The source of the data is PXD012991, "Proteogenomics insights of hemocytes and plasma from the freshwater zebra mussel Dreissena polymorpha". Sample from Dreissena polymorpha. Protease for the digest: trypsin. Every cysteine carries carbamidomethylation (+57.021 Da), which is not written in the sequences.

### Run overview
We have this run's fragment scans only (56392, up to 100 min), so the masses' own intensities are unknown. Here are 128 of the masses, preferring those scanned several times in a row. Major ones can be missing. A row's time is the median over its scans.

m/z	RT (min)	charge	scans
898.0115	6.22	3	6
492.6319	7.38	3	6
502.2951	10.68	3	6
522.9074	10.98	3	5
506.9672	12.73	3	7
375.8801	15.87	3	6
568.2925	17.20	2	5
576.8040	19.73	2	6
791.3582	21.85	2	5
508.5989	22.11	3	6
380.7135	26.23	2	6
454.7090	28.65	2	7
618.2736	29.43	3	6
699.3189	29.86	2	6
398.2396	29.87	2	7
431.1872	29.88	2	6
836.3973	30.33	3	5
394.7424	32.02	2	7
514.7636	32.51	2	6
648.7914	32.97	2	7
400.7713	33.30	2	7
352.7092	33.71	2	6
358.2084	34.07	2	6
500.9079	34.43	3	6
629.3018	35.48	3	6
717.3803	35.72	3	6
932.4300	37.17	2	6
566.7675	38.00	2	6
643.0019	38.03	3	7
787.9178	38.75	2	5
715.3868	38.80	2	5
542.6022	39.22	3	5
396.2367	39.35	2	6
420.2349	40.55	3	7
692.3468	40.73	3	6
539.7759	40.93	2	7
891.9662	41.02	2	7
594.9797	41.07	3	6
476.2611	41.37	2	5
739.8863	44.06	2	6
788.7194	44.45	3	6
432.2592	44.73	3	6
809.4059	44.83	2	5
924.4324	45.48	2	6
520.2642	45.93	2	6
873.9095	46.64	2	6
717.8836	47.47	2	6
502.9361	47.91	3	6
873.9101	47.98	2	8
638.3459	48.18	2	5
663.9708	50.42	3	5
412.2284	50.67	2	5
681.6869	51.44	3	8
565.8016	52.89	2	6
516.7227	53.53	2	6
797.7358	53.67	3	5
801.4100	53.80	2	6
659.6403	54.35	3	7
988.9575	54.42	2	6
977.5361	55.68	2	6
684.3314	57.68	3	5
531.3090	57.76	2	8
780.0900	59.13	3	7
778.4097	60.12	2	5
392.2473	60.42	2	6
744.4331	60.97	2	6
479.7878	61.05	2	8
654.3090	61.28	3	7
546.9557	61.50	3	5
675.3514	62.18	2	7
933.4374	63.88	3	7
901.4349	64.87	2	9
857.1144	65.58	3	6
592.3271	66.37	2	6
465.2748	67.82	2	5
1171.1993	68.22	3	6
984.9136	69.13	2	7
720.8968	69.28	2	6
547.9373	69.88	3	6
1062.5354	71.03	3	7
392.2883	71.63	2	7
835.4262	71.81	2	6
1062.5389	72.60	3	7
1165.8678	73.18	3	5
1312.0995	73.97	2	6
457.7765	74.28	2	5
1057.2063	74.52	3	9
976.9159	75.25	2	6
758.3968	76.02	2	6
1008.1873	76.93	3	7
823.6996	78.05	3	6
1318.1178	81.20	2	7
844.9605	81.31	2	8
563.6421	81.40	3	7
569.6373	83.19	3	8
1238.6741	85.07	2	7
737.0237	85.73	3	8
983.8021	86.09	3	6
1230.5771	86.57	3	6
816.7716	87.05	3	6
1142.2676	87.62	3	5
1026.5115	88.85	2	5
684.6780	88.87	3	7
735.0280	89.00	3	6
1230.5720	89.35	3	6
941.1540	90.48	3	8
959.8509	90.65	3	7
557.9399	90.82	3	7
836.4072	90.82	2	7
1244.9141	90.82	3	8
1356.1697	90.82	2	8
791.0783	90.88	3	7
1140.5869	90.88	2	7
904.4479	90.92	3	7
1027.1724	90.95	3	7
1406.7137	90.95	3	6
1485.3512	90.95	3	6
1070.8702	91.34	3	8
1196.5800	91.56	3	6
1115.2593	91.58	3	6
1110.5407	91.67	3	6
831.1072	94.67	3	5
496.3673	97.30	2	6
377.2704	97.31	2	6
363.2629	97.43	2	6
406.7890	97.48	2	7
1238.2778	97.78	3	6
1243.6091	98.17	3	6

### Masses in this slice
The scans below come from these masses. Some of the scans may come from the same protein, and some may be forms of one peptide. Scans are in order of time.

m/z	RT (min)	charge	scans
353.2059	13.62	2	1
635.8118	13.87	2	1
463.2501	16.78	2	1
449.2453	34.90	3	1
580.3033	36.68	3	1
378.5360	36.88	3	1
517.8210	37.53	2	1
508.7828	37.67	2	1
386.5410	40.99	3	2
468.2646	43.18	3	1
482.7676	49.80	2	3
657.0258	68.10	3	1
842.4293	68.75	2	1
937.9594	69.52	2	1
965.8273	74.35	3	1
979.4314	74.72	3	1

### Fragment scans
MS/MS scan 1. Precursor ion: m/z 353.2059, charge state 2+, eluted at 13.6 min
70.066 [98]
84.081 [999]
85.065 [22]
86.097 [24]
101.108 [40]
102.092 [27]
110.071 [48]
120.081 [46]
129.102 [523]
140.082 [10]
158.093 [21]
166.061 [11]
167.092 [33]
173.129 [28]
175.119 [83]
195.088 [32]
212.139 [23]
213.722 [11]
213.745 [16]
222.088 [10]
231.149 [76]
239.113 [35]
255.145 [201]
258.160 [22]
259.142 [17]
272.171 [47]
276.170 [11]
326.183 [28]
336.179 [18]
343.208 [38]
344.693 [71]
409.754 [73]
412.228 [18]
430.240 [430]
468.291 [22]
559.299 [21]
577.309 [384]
Assignments: none
ID: no peptide assigned

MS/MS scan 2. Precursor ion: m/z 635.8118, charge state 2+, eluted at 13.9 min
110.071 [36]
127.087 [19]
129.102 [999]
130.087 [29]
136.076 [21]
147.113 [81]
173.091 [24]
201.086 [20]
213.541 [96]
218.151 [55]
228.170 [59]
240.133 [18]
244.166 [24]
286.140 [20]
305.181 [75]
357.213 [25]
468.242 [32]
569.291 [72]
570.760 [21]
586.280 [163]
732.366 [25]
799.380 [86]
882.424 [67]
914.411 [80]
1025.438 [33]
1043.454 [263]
Assignments: 129.102 is y1-H2O | 130.087 is y1-NH3 | 136.076 is immonium Y | 147.113 is y1 | 218.151 is y2 | 228.170 is b2 | 305.181 is y3 | 357.213 is b3 | 468.242 is y4 | 569.291 is y5 | 586.280 is y10++ | 799.380 is y7 | 914.411 is y8 | 1025.438 is y9-H2O | 1043.454 is y9
ID: VKEDTETYSAK (confident, 99%)

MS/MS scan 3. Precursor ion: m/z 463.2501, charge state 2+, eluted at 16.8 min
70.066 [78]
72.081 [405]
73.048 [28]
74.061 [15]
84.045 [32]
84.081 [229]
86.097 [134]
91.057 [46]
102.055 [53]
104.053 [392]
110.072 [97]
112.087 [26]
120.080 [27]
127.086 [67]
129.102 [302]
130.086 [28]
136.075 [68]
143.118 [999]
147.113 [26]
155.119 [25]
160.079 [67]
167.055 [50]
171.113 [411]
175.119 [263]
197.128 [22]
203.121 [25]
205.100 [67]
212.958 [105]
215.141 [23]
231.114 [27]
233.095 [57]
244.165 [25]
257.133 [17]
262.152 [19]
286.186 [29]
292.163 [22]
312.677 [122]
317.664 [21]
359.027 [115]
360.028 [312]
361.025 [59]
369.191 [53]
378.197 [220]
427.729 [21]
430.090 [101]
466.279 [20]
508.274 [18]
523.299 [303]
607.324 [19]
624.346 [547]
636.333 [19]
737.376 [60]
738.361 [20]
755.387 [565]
Assignments: 72.081 is immonium V | 74.061 is immonium T | 84.081 is immonium K-NH3 | 104.053 is immonium M | 112.087 is immonium R-NH3 | 136.075 is immonium Y | 143.118 is a2 | 171.113 is b2 | 175.119 is y1 | 203.121 is VM-CO internal | 205.100 is MT-CO internal | 231.114 is VM internal | 233.095 is MT internal | 262.152 is y4++ | 286.186 is y2-NH3 | 292.163 is YK internal | 312.677 is y5++ | 369.191 is y6-H2O++ | 378.197 is y6++ | 427.729 is y7++ | 466.279 is y3 | 523.299 is y4 | 607.324 is y5-NH3 | 624.346 is y5 | 737.376 is y6-H2O | 738.361 is y6-NH3 | 755.387 is y6
ID: AVMTGYKR (confident, 99%)

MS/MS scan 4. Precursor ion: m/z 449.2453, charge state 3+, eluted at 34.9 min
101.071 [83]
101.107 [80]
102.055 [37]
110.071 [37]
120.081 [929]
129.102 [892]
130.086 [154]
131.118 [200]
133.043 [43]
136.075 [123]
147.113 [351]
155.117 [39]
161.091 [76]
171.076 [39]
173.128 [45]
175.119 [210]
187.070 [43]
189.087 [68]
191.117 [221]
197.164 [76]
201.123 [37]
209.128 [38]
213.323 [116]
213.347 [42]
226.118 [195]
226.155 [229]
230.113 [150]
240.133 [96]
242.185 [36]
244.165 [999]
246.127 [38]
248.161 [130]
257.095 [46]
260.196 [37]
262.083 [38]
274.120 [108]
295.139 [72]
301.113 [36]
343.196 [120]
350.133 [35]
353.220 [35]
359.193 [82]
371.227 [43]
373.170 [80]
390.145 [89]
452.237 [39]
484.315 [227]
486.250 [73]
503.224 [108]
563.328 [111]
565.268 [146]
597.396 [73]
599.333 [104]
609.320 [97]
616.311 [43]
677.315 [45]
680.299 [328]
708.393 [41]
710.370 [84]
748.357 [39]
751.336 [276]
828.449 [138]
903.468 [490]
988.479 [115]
Assignments: 101.071 is immonium Q | 101.107 is immonium K | 102.055 is immonium E | 129.102 is y1-H2O | 130.086 is y1-NH3 | 133.043 is immonium C(cam) | 147.113 is y1 | 226.155 is y2-H2O | 244.165 is y2 | 246.127 is a2 | 274.120 is b2 | 343.196 is TQL internal | 353.220 is LEK-H2O internal | 359.193 is y3 | 371.227 is LEK internal | 373.170 is EKD internal | 390.145 is CTQ internal | 484.315 is LLEK internal | 503.224 is b4 | 616.311 is b5
ID: ICTQLLEKDPK at M+1 (confident, 99%)

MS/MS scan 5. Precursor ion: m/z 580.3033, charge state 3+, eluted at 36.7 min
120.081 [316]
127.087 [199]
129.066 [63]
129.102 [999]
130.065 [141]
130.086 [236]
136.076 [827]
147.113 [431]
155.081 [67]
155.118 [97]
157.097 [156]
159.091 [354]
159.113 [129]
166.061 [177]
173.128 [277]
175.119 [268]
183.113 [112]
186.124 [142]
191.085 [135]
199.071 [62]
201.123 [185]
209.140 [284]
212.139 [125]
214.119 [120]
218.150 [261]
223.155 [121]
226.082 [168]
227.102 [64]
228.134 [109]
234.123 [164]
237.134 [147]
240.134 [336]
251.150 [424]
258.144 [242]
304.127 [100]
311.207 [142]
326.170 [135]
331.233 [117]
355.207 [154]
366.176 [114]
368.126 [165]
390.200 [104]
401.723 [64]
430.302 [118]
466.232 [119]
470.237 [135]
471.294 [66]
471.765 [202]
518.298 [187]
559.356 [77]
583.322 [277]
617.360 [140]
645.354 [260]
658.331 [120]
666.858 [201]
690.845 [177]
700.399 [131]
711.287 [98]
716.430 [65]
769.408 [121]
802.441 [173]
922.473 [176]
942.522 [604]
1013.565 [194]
Assignments: 129.102 is a2 | 130.086 is y1-NH3 | 136.076 is immonium Y | 147.113 is y1 | 157.097 is b2 | 240.134 is b3-H2O | 258.144 is b3 | 326.170 is PEV internal | 368.126 is GYM[Oxidation] internal | 390.200 is y3 | 471.765 is y8++ | 518.298 is y4 | 617.360 is y5 | 690.845 is y12++ | 716.430 is y6 | 942.522 is y8 | 1013.565 is y9
ID: VGTVGYM[Oxidation]APEVVKNEK at M+2 (confident, 99%)

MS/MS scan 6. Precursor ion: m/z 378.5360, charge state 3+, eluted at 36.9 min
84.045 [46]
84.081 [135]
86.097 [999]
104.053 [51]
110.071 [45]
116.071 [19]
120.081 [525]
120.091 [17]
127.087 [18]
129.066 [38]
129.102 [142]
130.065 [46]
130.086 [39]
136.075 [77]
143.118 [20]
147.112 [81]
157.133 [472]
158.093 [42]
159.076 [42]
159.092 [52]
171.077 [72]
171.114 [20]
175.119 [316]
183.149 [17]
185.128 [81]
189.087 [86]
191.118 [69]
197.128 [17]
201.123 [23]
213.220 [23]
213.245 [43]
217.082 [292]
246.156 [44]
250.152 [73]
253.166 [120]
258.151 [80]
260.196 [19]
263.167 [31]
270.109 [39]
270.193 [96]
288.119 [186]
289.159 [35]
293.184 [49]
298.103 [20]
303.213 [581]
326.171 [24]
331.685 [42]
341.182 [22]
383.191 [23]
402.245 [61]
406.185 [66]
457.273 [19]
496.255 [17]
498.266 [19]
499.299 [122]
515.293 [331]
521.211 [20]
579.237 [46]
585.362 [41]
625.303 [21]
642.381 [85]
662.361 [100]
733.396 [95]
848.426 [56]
Assignments: 86.097 is immonium L/I | 136.075 is immonium Y | 157.133 is a2 | 158.093 is y1-NH3 | 175.119 is y1 | 185.128 is b2 | 270.109 is TDA-H2O internal | 288.119 is TDA internal | 331.685 is y6++ | 383.191 is b4-H2O | 662.361 is y6 | 733.396 is y7 | 848.426 is y8
ID: ALTDAGAYVPR (probable, 95%)

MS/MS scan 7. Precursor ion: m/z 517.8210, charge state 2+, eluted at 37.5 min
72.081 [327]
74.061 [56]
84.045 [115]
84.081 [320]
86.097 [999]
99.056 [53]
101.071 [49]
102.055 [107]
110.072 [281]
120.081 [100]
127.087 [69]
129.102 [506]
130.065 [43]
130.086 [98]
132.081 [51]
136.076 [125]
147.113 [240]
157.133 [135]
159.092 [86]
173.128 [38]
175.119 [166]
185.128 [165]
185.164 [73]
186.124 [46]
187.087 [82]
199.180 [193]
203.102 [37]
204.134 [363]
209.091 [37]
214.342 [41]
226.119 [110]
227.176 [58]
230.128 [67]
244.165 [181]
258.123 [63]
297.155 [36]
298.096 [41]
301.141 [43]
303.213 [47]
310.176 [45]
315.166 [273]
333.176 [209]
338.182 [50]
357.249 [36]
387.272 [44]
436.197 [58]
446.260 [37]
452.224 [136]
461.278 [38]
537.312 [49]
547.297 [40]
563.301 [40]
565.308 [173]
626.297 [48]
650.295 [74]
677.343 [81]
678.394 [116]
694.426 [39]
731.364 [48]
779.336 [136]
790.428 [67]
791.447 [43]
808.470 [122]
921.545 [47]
Assignments: 84.081 is immonium K-NH3 | 86.097 is immonium L/I | 110.072 is immonium H | 129.102 is y1-H2O | 130.086 is y1-NH3 | 147.113 is y1 | 199.180 is a2 | 227.176 is b2 | 244.165 is y2 | 297.155 is LNS-H2O internal | 315.166 is LNS internal | 338.182 is SHL internal | 357.249 is y3 | 452.224 is LNSH internal | 461.278 is y8++ | 537.312 is a5 | 547.297 is b5-H2O | 565.308 is b5 | 678.394 is b6 | 694.426 is y6 | 791.447 is y7-NH3 | 808.470 is y7 | 921.545 is y8
ID: ILNSHLLPK (possible, 50%) or IINSHLLPK (possible, 50%)
Leucine and isoleucine cannot be told apart here.

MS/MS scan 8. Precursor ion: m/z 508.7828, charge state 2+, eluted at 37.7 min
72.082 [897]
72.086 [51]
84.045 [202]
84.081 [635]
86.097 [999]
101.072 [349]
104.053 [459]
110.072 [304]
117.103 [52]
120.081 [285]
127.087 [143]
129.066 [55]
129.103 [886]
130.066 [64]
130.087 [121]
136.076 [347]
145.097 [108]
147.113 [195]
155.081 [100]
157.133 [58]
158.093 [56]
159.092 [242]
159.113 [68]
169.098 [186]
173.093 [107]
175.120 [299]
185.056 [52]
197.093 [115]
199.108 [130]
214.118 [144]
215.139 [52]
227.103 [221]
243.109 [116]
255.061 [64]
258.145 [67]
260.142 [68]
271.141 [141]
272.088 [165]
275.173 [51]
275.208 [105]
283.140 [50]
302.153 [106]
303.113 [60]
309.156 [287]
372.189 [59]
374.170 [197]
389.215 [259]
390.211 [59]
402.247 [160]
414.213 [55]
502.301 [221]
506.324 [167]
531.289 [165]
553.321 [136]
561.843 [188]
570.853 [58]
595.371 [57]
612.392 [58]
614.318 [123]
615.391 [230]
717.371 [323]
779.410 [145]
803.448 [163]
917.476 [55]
Assignments: 72.082 is immonium V | 84.045 is immonium Q-NH3 | 84.081 is immonium K-NH3 | 86.097 is immonium L/I | 101.072 is immonium Q | 104.053 is immonium M | 129.103 is y1-H2O | 130.087 is y1-NH3 | 147.113 is y1 | 197.093 is b2-NH3 | 214.118 is b2 | 258.145 is y2-NH3 | 271.141 is b3 | 275.173 is y2 | 302.153 is GML internal | 303.113 is NGM internal | 372.189 is y3-NH3 | 389.215 is y3 | 502.301 is y4 | 615.391 is y5 | 803.448 is y7 | 917.476 is y8
ID: VNGMLLNQK (confident, 99%)

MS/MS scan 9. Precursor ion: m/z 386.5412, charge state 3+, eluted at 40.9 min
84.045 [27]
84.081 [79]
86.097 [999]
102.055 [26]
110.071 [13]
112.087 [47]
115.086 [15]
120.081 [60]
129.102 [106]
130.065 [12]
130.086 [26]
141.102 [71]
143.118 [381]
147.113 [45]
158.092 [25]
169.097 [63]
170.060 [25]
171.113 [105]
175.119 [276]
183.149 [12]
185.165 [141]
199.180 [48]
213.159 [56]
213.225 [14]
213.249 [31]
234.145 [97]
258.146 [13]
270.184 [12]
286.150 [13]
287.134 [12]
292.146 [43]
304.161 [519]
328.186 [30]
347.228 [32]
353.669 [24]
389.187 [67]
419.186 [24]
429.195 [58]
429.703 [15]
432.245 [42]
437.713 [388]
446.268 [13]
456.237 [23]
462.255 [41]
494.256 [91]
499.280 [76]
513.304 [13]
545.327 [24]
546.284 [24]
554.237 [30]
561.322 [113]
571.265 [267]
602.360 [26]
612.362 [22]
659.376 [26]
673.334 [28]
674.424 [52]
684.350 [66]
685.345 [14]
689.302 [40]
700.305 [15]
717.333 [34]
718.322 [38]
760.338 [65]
Assignments: 84.045 is immonium E-H2O | 86.097 is immonium L/I | 102.055 is immonium E | 112.087 is immonium R-NH3 | 141.102 is PA-CO internal | 143.118 is a2 | 158.092 is y1-NH3 | 169.097 is PA internal | 171.113 is b2 | 175.119 is y1 | 286.150 is y2-H2O | 287.134 is y2-NH3 | 292.146 is y7+++ | 304.161 is y2 | 353.669 is y5++ | 389.187 is y6++ | 419.186 is y3 | 429.195 is y7-NH3++ | 437.713 is y7++ | 456.237 is PAMR internal | 494.256 is y8++ | 571.265 is PAMRD internal | 689.302 is y5-NH3 | 700.305 is PAMRDE internal | 760.338 is y6-NH3
ID: GLIPAMRDER (confident, 99%)

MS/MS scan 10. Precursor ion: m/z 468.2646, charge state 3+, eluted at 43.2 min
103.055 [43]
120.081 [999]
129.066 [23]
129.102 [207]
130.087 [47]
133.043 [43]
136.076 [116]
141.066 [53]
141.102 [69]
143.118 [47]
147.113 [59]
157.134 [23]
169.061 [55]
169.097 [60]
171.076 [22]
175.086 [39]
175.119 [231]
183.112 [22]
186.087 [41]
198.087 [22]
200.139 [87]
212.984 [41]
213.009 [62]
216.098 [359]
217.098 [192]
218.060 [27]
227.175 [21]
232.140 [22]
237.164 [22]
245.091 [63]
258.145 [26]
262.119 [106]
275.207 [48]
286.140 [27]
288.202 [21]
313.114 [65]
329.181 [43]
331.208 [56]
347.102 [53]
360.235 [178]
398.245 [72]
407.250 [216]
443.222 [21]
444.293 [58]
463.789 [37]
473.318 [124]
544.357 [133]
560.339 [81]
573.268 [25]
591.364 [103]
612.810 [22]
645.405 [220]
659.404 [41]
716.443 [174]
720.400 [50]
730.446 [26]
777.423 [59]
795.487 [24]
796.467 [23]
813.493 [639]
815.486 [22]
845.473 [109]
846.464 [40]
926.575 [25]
Assignments: 120.081 is immonium F | 141.102 is PA-CO internal | 169.097 is PA internal | 175.119 is y1 | 198.087 is NT-H2O internal | 216.098 is NT internal | 237.164 is y4++ | 245.091 is b2-NH3 | 262.119 is b2 | 329.181 is TNL internal | 360.235 is y3 | 398.245 is y8-H2O++ | 407.250 is y8++ | 443.222 is NTNL internal | 463.789 is y9++ | 473.318 is y4 | 544.357 is y5 | 573.268 is b5-NH3 | 645.405 is y6 | 716.443 is y7 | 795.487 is y8-H2O | 796.467 is y8-NH3 | 813.493 is y8 | 926.575 is y9
ID: FNTNLPATAIGKR (confident, 99%)
Likely also present: CGEFIVGR, charge 2, m/z 469.23; its peaks: 218.060 is b2 | 232.140 is y2 | 331.208 is y3 | 347.102 is b3 | 444.293 is y4 | 591.364 is y5 | 720.400 is y6 | 777.423 is y7

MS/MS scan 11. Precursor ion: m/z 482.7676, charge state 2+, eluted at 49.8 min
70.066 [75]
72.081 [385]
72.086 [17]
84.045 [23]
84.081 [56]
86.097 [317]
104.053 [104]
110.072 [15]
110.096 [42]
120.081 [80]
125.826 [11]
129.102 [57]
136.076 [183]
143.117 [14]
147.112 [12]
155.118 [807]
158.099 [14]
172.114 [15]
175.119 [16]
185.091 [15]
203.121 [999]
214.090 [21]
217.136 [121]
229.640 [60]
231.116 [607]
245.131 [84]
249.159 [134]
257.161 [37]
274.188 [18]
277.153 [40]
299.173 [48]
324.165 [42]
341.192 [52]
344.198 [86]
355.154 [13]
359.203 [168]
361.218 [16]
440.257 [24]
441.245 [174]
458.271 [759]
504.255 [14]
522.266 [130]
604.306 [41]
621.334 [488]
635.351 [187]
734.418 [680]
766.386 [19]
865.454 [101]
Assignments: 70.066 is immonium P | 72.081 is immonium V | 86.097 is immonium L/I | 104.053 is immonium M | 136.076 is immonium Y | 185.091 is PS internal | 203.121 is a2 | 217.136 is ML-CO internal | 229.640 is y4++ | 231.116 is b2 | 245.131 is ML internal | 249.159 is LY-CO internal | 257.161 is y2-NH3 | 274.188 is y2 | 277.153 is LY internal | 341.192 is PSR internal | 344.198 is b3 | 359.203 is y6-NH3++ | 361.218 is y3 | 440.257 is y4-H2O | 441.245 is y4-NH3 | 458.271 is y4 | 504.255 is YPSR internal | 621.334 is y5 | 734.418 is y6 | 865.454 is y7
ID: VMLYPSRV (confident, 99%)

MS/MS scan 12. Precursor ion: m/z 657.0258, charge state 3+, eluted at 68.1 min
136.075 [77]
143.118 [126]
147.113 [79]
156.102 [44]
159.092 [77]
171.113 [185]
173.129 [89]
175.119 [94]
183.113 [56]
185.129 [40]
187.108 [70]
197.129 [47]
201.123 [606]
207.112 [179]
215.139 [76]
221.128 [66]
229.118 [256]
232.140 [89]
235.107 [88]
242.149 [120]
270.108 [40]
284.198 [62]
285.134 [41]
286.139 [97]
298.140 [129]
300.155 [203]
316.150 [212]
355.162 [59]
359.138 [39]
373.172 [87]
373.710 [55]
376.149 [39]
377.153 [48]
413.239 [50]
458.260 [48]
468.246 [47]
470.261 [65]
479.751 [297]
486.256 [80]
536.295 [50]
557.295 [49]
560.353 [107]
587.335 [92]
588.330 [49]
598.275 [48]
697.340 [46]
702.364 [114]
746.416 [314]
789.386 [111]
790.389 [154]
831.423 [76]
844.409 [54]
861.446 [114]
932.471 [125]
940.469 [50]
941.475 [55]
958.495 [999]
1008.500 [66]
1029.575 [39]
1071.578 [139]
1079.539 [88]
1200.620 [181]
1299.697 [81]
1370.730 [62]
Assignments: 143.118 is LG-CO internal | 171.113 is LG internal | 173.129 is a2 | 175.119 is y1 | 183.113 is b2-H2O | 185.129 is LA internal | 201.123 is b2 | 229.118 is DL internal | 232.140 is y2 | 242.149 is GLA internal | 270.108 is PDG internal | 284.198 is LGL internal | 286.139 is DLG internal | 298.140 is b3-H2O | 300.155 is AVE internal | 316.150 is b3 | 373.172 is SDLG internal | 373.710 is y7++ | 413.239 is LAVE internal | 458.260 is a5 | 468.246 is b5-H2O | 479.751 is y9++ | 486.256 is b5 | 536.295 is y10++ | 560.353 is y5 | 746.416 is y7 | 844.409 is y8-NH3 | 861.446 is y8 | 941.475 is y9-NH3 | 958.495 is y9 | 1071.578 is y10 | 1200.620 is y11 | 1299.697 is y12 | 1370.730 is y13
ID: ISDLGLAVEIPDGESIKGR (confident, 99%)

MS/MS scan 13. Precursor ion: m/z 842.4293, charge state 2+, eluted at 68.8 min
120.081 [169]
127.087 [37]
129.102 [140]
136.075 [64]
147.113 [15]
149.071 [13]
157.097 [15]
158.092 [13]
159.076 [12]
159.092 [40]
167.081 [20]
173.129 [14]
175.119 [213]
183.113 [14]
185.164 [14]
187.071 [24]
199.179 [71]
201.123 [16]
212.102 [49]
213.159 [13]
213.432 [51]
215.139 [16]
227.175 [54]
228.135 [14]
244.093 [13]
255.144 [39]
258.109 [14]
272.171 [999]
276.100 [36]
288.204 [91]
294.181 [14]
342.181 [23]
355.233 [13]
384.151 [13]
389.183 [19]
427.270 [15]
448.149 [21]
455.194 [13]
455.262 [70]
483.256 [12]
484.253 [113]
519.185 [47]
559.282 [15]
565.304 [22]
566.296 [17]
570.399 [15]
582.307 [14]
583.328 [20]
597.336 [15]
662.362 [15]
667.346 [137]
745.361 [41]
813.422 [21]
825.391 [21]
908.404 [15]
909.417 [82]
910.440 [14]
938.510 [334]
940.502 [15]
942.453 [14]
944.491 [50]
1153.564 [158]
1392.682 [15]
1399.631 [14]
Assignments: 120.081 is immonium F | 158.092 is y1-NH3 | 175.119 is y1 | 199.179 is a2 | 227.175 is b2 | 244.093 is QD internal | 255.144 is y2-NH3 | 272.171 is y2 | 276.100 is M[Oxidation]Q internal | 342.181 is PPF internal | 355.233 is b4 | 389.183 is LAGM[Oxidation] internal | 448.149 is GM[Oxidation]QD internal | 455.262 is PPFI internal | 484.253 is y4 | 597.336 is y5 | 667.346 is PPFIPD internal | 745.361 is b7 | 825.391 is b8-NH3 | 938.510 is y8 | 1392.682 is y13-CH4SO
ID: LLAGM[Oxidation]QDPPFIPDPR at M+1 (confident, 98%)

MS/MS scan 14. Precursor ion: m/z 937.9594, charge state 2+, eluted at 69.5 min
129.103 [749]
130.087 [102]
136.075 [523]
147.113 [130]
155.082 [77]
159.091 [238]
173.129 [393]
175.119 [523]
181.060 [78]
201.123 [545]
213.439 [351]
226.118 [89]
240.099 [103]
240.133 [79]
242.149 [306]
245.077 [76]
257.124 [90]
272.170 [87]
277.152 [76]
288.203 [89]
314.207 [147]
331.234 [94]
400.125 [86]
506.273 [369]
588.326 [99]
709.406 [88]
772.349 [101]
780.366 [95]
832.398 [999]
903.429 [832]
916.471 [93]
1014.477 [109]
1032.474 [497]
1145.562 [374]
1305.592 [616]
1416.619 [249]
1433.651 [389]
Assignments: 173.129 is a2 | 175.119 is y1 | 201.123 is b2 | 242.149 is LQ internal | 257.124 is QQ internal | 288.203 is y2 | 314.207 is b3 | 506.273 is y4 | 772.349 is y13-H2O++ | 832.398 is y7 | 903.429 is y8 | 1032.474 is y9 | 1145.562 is y10 | 1305.592 is y11 | 1416.619 is y12-NH3 | 1433.651 is y12
ID: SLLQQCLEAPNDSMLR (confident, 99%)

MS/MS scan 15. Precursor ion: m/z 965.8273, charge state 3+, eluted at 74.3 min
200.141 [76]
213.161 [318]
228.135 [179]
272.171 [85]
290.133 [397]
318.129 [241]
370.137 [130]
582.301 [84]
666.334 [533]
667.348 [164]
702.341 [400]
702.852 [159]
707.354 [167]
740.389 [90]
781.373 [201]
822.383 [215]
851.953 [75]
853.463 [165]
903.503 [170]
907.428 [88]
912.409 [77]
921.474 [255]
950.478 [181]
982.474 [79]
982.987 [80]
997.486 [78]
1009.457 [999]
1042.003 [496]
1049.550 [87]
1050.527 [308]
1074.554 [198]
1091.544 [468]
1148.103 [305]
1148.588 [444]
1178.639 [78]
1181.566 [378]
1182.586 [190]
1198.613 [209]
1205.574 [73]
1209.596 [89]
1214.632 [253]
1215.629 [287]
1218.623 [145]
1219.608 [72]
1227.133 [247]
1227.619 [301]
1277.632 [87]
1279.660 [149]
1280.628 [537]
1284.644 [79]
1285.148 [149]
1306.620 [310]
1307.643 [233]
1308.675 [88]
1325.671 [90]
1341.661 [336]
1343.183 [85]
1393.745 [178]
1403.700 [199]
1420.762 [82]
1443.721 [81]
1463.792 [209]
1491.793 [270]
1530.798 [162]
Assignments: 213.161 is b2 | 582.301 is b6-H2O | 666.334 is y5 | 702.341 is y12++ | 781.373 is y6 | 912.409 is y7 | 1009.457 is y8 | 1042.003 is y18++ | 1091.544 is y19++ | 1148.103 is y20++ | 1198.613 is y21++ | 1209.596 is y10 | 1218.623 is y22-NH3++ | 1227.133 is y22++ | 1284.644 is y23++ | 1285.148 is y23++ M+1 | 1306.620 is y11 | 1341.661 is y24++ | 1403.700 is y12 | 1420.762 is b13 | 1463.792 is a14 | 1491.793 is b14
ID: LVNDGTIVPRPEEAPPTVPMDYAWAR at M+1 (confident, 99%)

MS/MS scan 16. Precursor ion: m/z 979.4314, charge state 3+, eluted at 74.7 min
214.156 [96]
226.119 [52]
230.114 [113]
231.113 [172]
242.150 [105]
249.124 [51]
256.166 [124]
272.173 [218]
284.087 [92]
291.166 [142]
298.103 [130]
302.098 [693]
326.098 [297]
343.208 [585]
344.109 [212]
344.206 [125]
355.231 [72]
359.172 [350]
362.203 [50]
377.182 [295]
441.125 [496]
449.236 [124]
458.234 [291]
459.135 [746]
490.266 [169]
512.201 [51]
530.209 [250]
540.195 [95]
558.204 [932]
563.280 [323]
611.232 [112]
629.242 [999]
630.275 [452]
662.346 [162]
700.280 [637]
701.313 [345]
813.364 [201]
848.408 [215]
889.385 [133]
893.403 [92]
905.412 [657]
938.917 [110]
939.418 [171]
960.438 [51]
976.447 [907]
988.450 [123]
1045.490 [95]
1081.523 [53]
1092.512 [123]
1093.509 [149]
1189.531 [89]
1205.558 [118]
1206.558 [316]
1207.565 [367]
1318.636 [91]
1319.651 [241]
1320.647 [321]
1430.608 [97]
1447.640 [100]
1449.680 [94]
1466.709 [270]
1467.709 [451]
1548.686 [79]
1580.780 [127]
Assignments: none
ID: no reliable match
Part of the spectrum fits: FTQIFINNEWVNSASGK, charge 2, m/z 977.99; its peaks: 249.124 is b2 | 291.166 is y3 | 362.203 is y4 | 377.182 is b3 | 449.236 is y5 | 490.266 is b4 | 563.280 is y6 | 662.346 is y7 | 1205.558 is y11 | 1318.636 is y12

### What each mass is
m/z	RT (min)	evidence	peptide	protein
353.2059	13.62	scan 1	not assigned	-
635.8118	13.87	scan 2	VKEDTETYSAK	G protein-coupled receptor kinase (A0A9D3YZM2)
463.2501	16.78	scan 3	AVMTGYKR	Large ribosomal subunit protein eL33 (A0A9D4G7Q7)
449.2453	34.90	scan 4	ICTQLLEKDPK at M+1	G protein-coupled receptor kinase (A0A9D3YZM2)
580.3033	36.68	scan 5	VGTVGYM[Oxidation]APEVVKNEK at M+2	G protein-coupled receptor kinase (A0A9D3YZM2)
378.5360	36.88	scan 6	ALTDAGAYVPR	ATP citrate synthase (A0A9D3XZ28)
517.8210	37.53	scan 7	ILNSHLLPK (I or L uncertain)	Sulfotransferase domain-containing protein (A0A9D4M3L8)
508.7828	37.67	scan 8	VNGMLLNQK	RRM domain-containing protein (A0A9D4DSM0)
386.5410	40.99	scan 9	GLIPAMRDER	EF-hand domain-containing protein (A0A9D4M6Z6)
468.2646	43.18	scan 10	FNTNLPATAIGKR	Large ribosomal subunit protein eL33 (A0A9D4G7Q7)
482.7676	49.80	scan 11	VMLYPSRV	Large ribosomal subunit protein eL33 (A0A9D4G7Q7)
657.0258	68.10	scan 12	ISDLGLAVEIPDGESIKGR	G protein-coupled receptor kinase (A0A9D3YZM2)
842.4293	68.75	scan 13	LLAGM[Oxidation]QDPPFIPDPR at M+1	G protein-coupled receptor kinase (A0A9D3YZM2)
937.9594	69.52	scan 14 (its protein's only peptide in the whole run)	SLLQQCLEAPNDSMLR	Forkhead box protein O (A0A9D4CQC4) (rests on one peptide)
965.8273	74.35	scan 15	LVNDGTIVPRPEEAPPTVPMDYAWAR at M+1	ATP citrate synthase (A0A9D3XZ28)
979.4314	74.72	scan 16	not assigned	-

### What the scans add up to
- Scans 2, 4, 5, 12 and 13: 5 peptides of G protein-coupled receptor kinase (DPMN_067418, A0A9D3YZM2). These scans cover residues 328-362, 402-412, 420-430 and 457-471 of its 566 residues.
- Scans 3, 10 and 11: 3 peptides of Large ribosomal subunit protein eL33 (DPMN_140198, A0A9D4G7Q7). These scans cover residues 22-29, 102-114 and 117-124 of its 124 residues.
- Scans 6 and 15: 2 peptides of ATP citrate synthase (DPMN_191345, A0A9D3XZ28). These scans cover residues 111-121 and 137-162 of its 253 residues.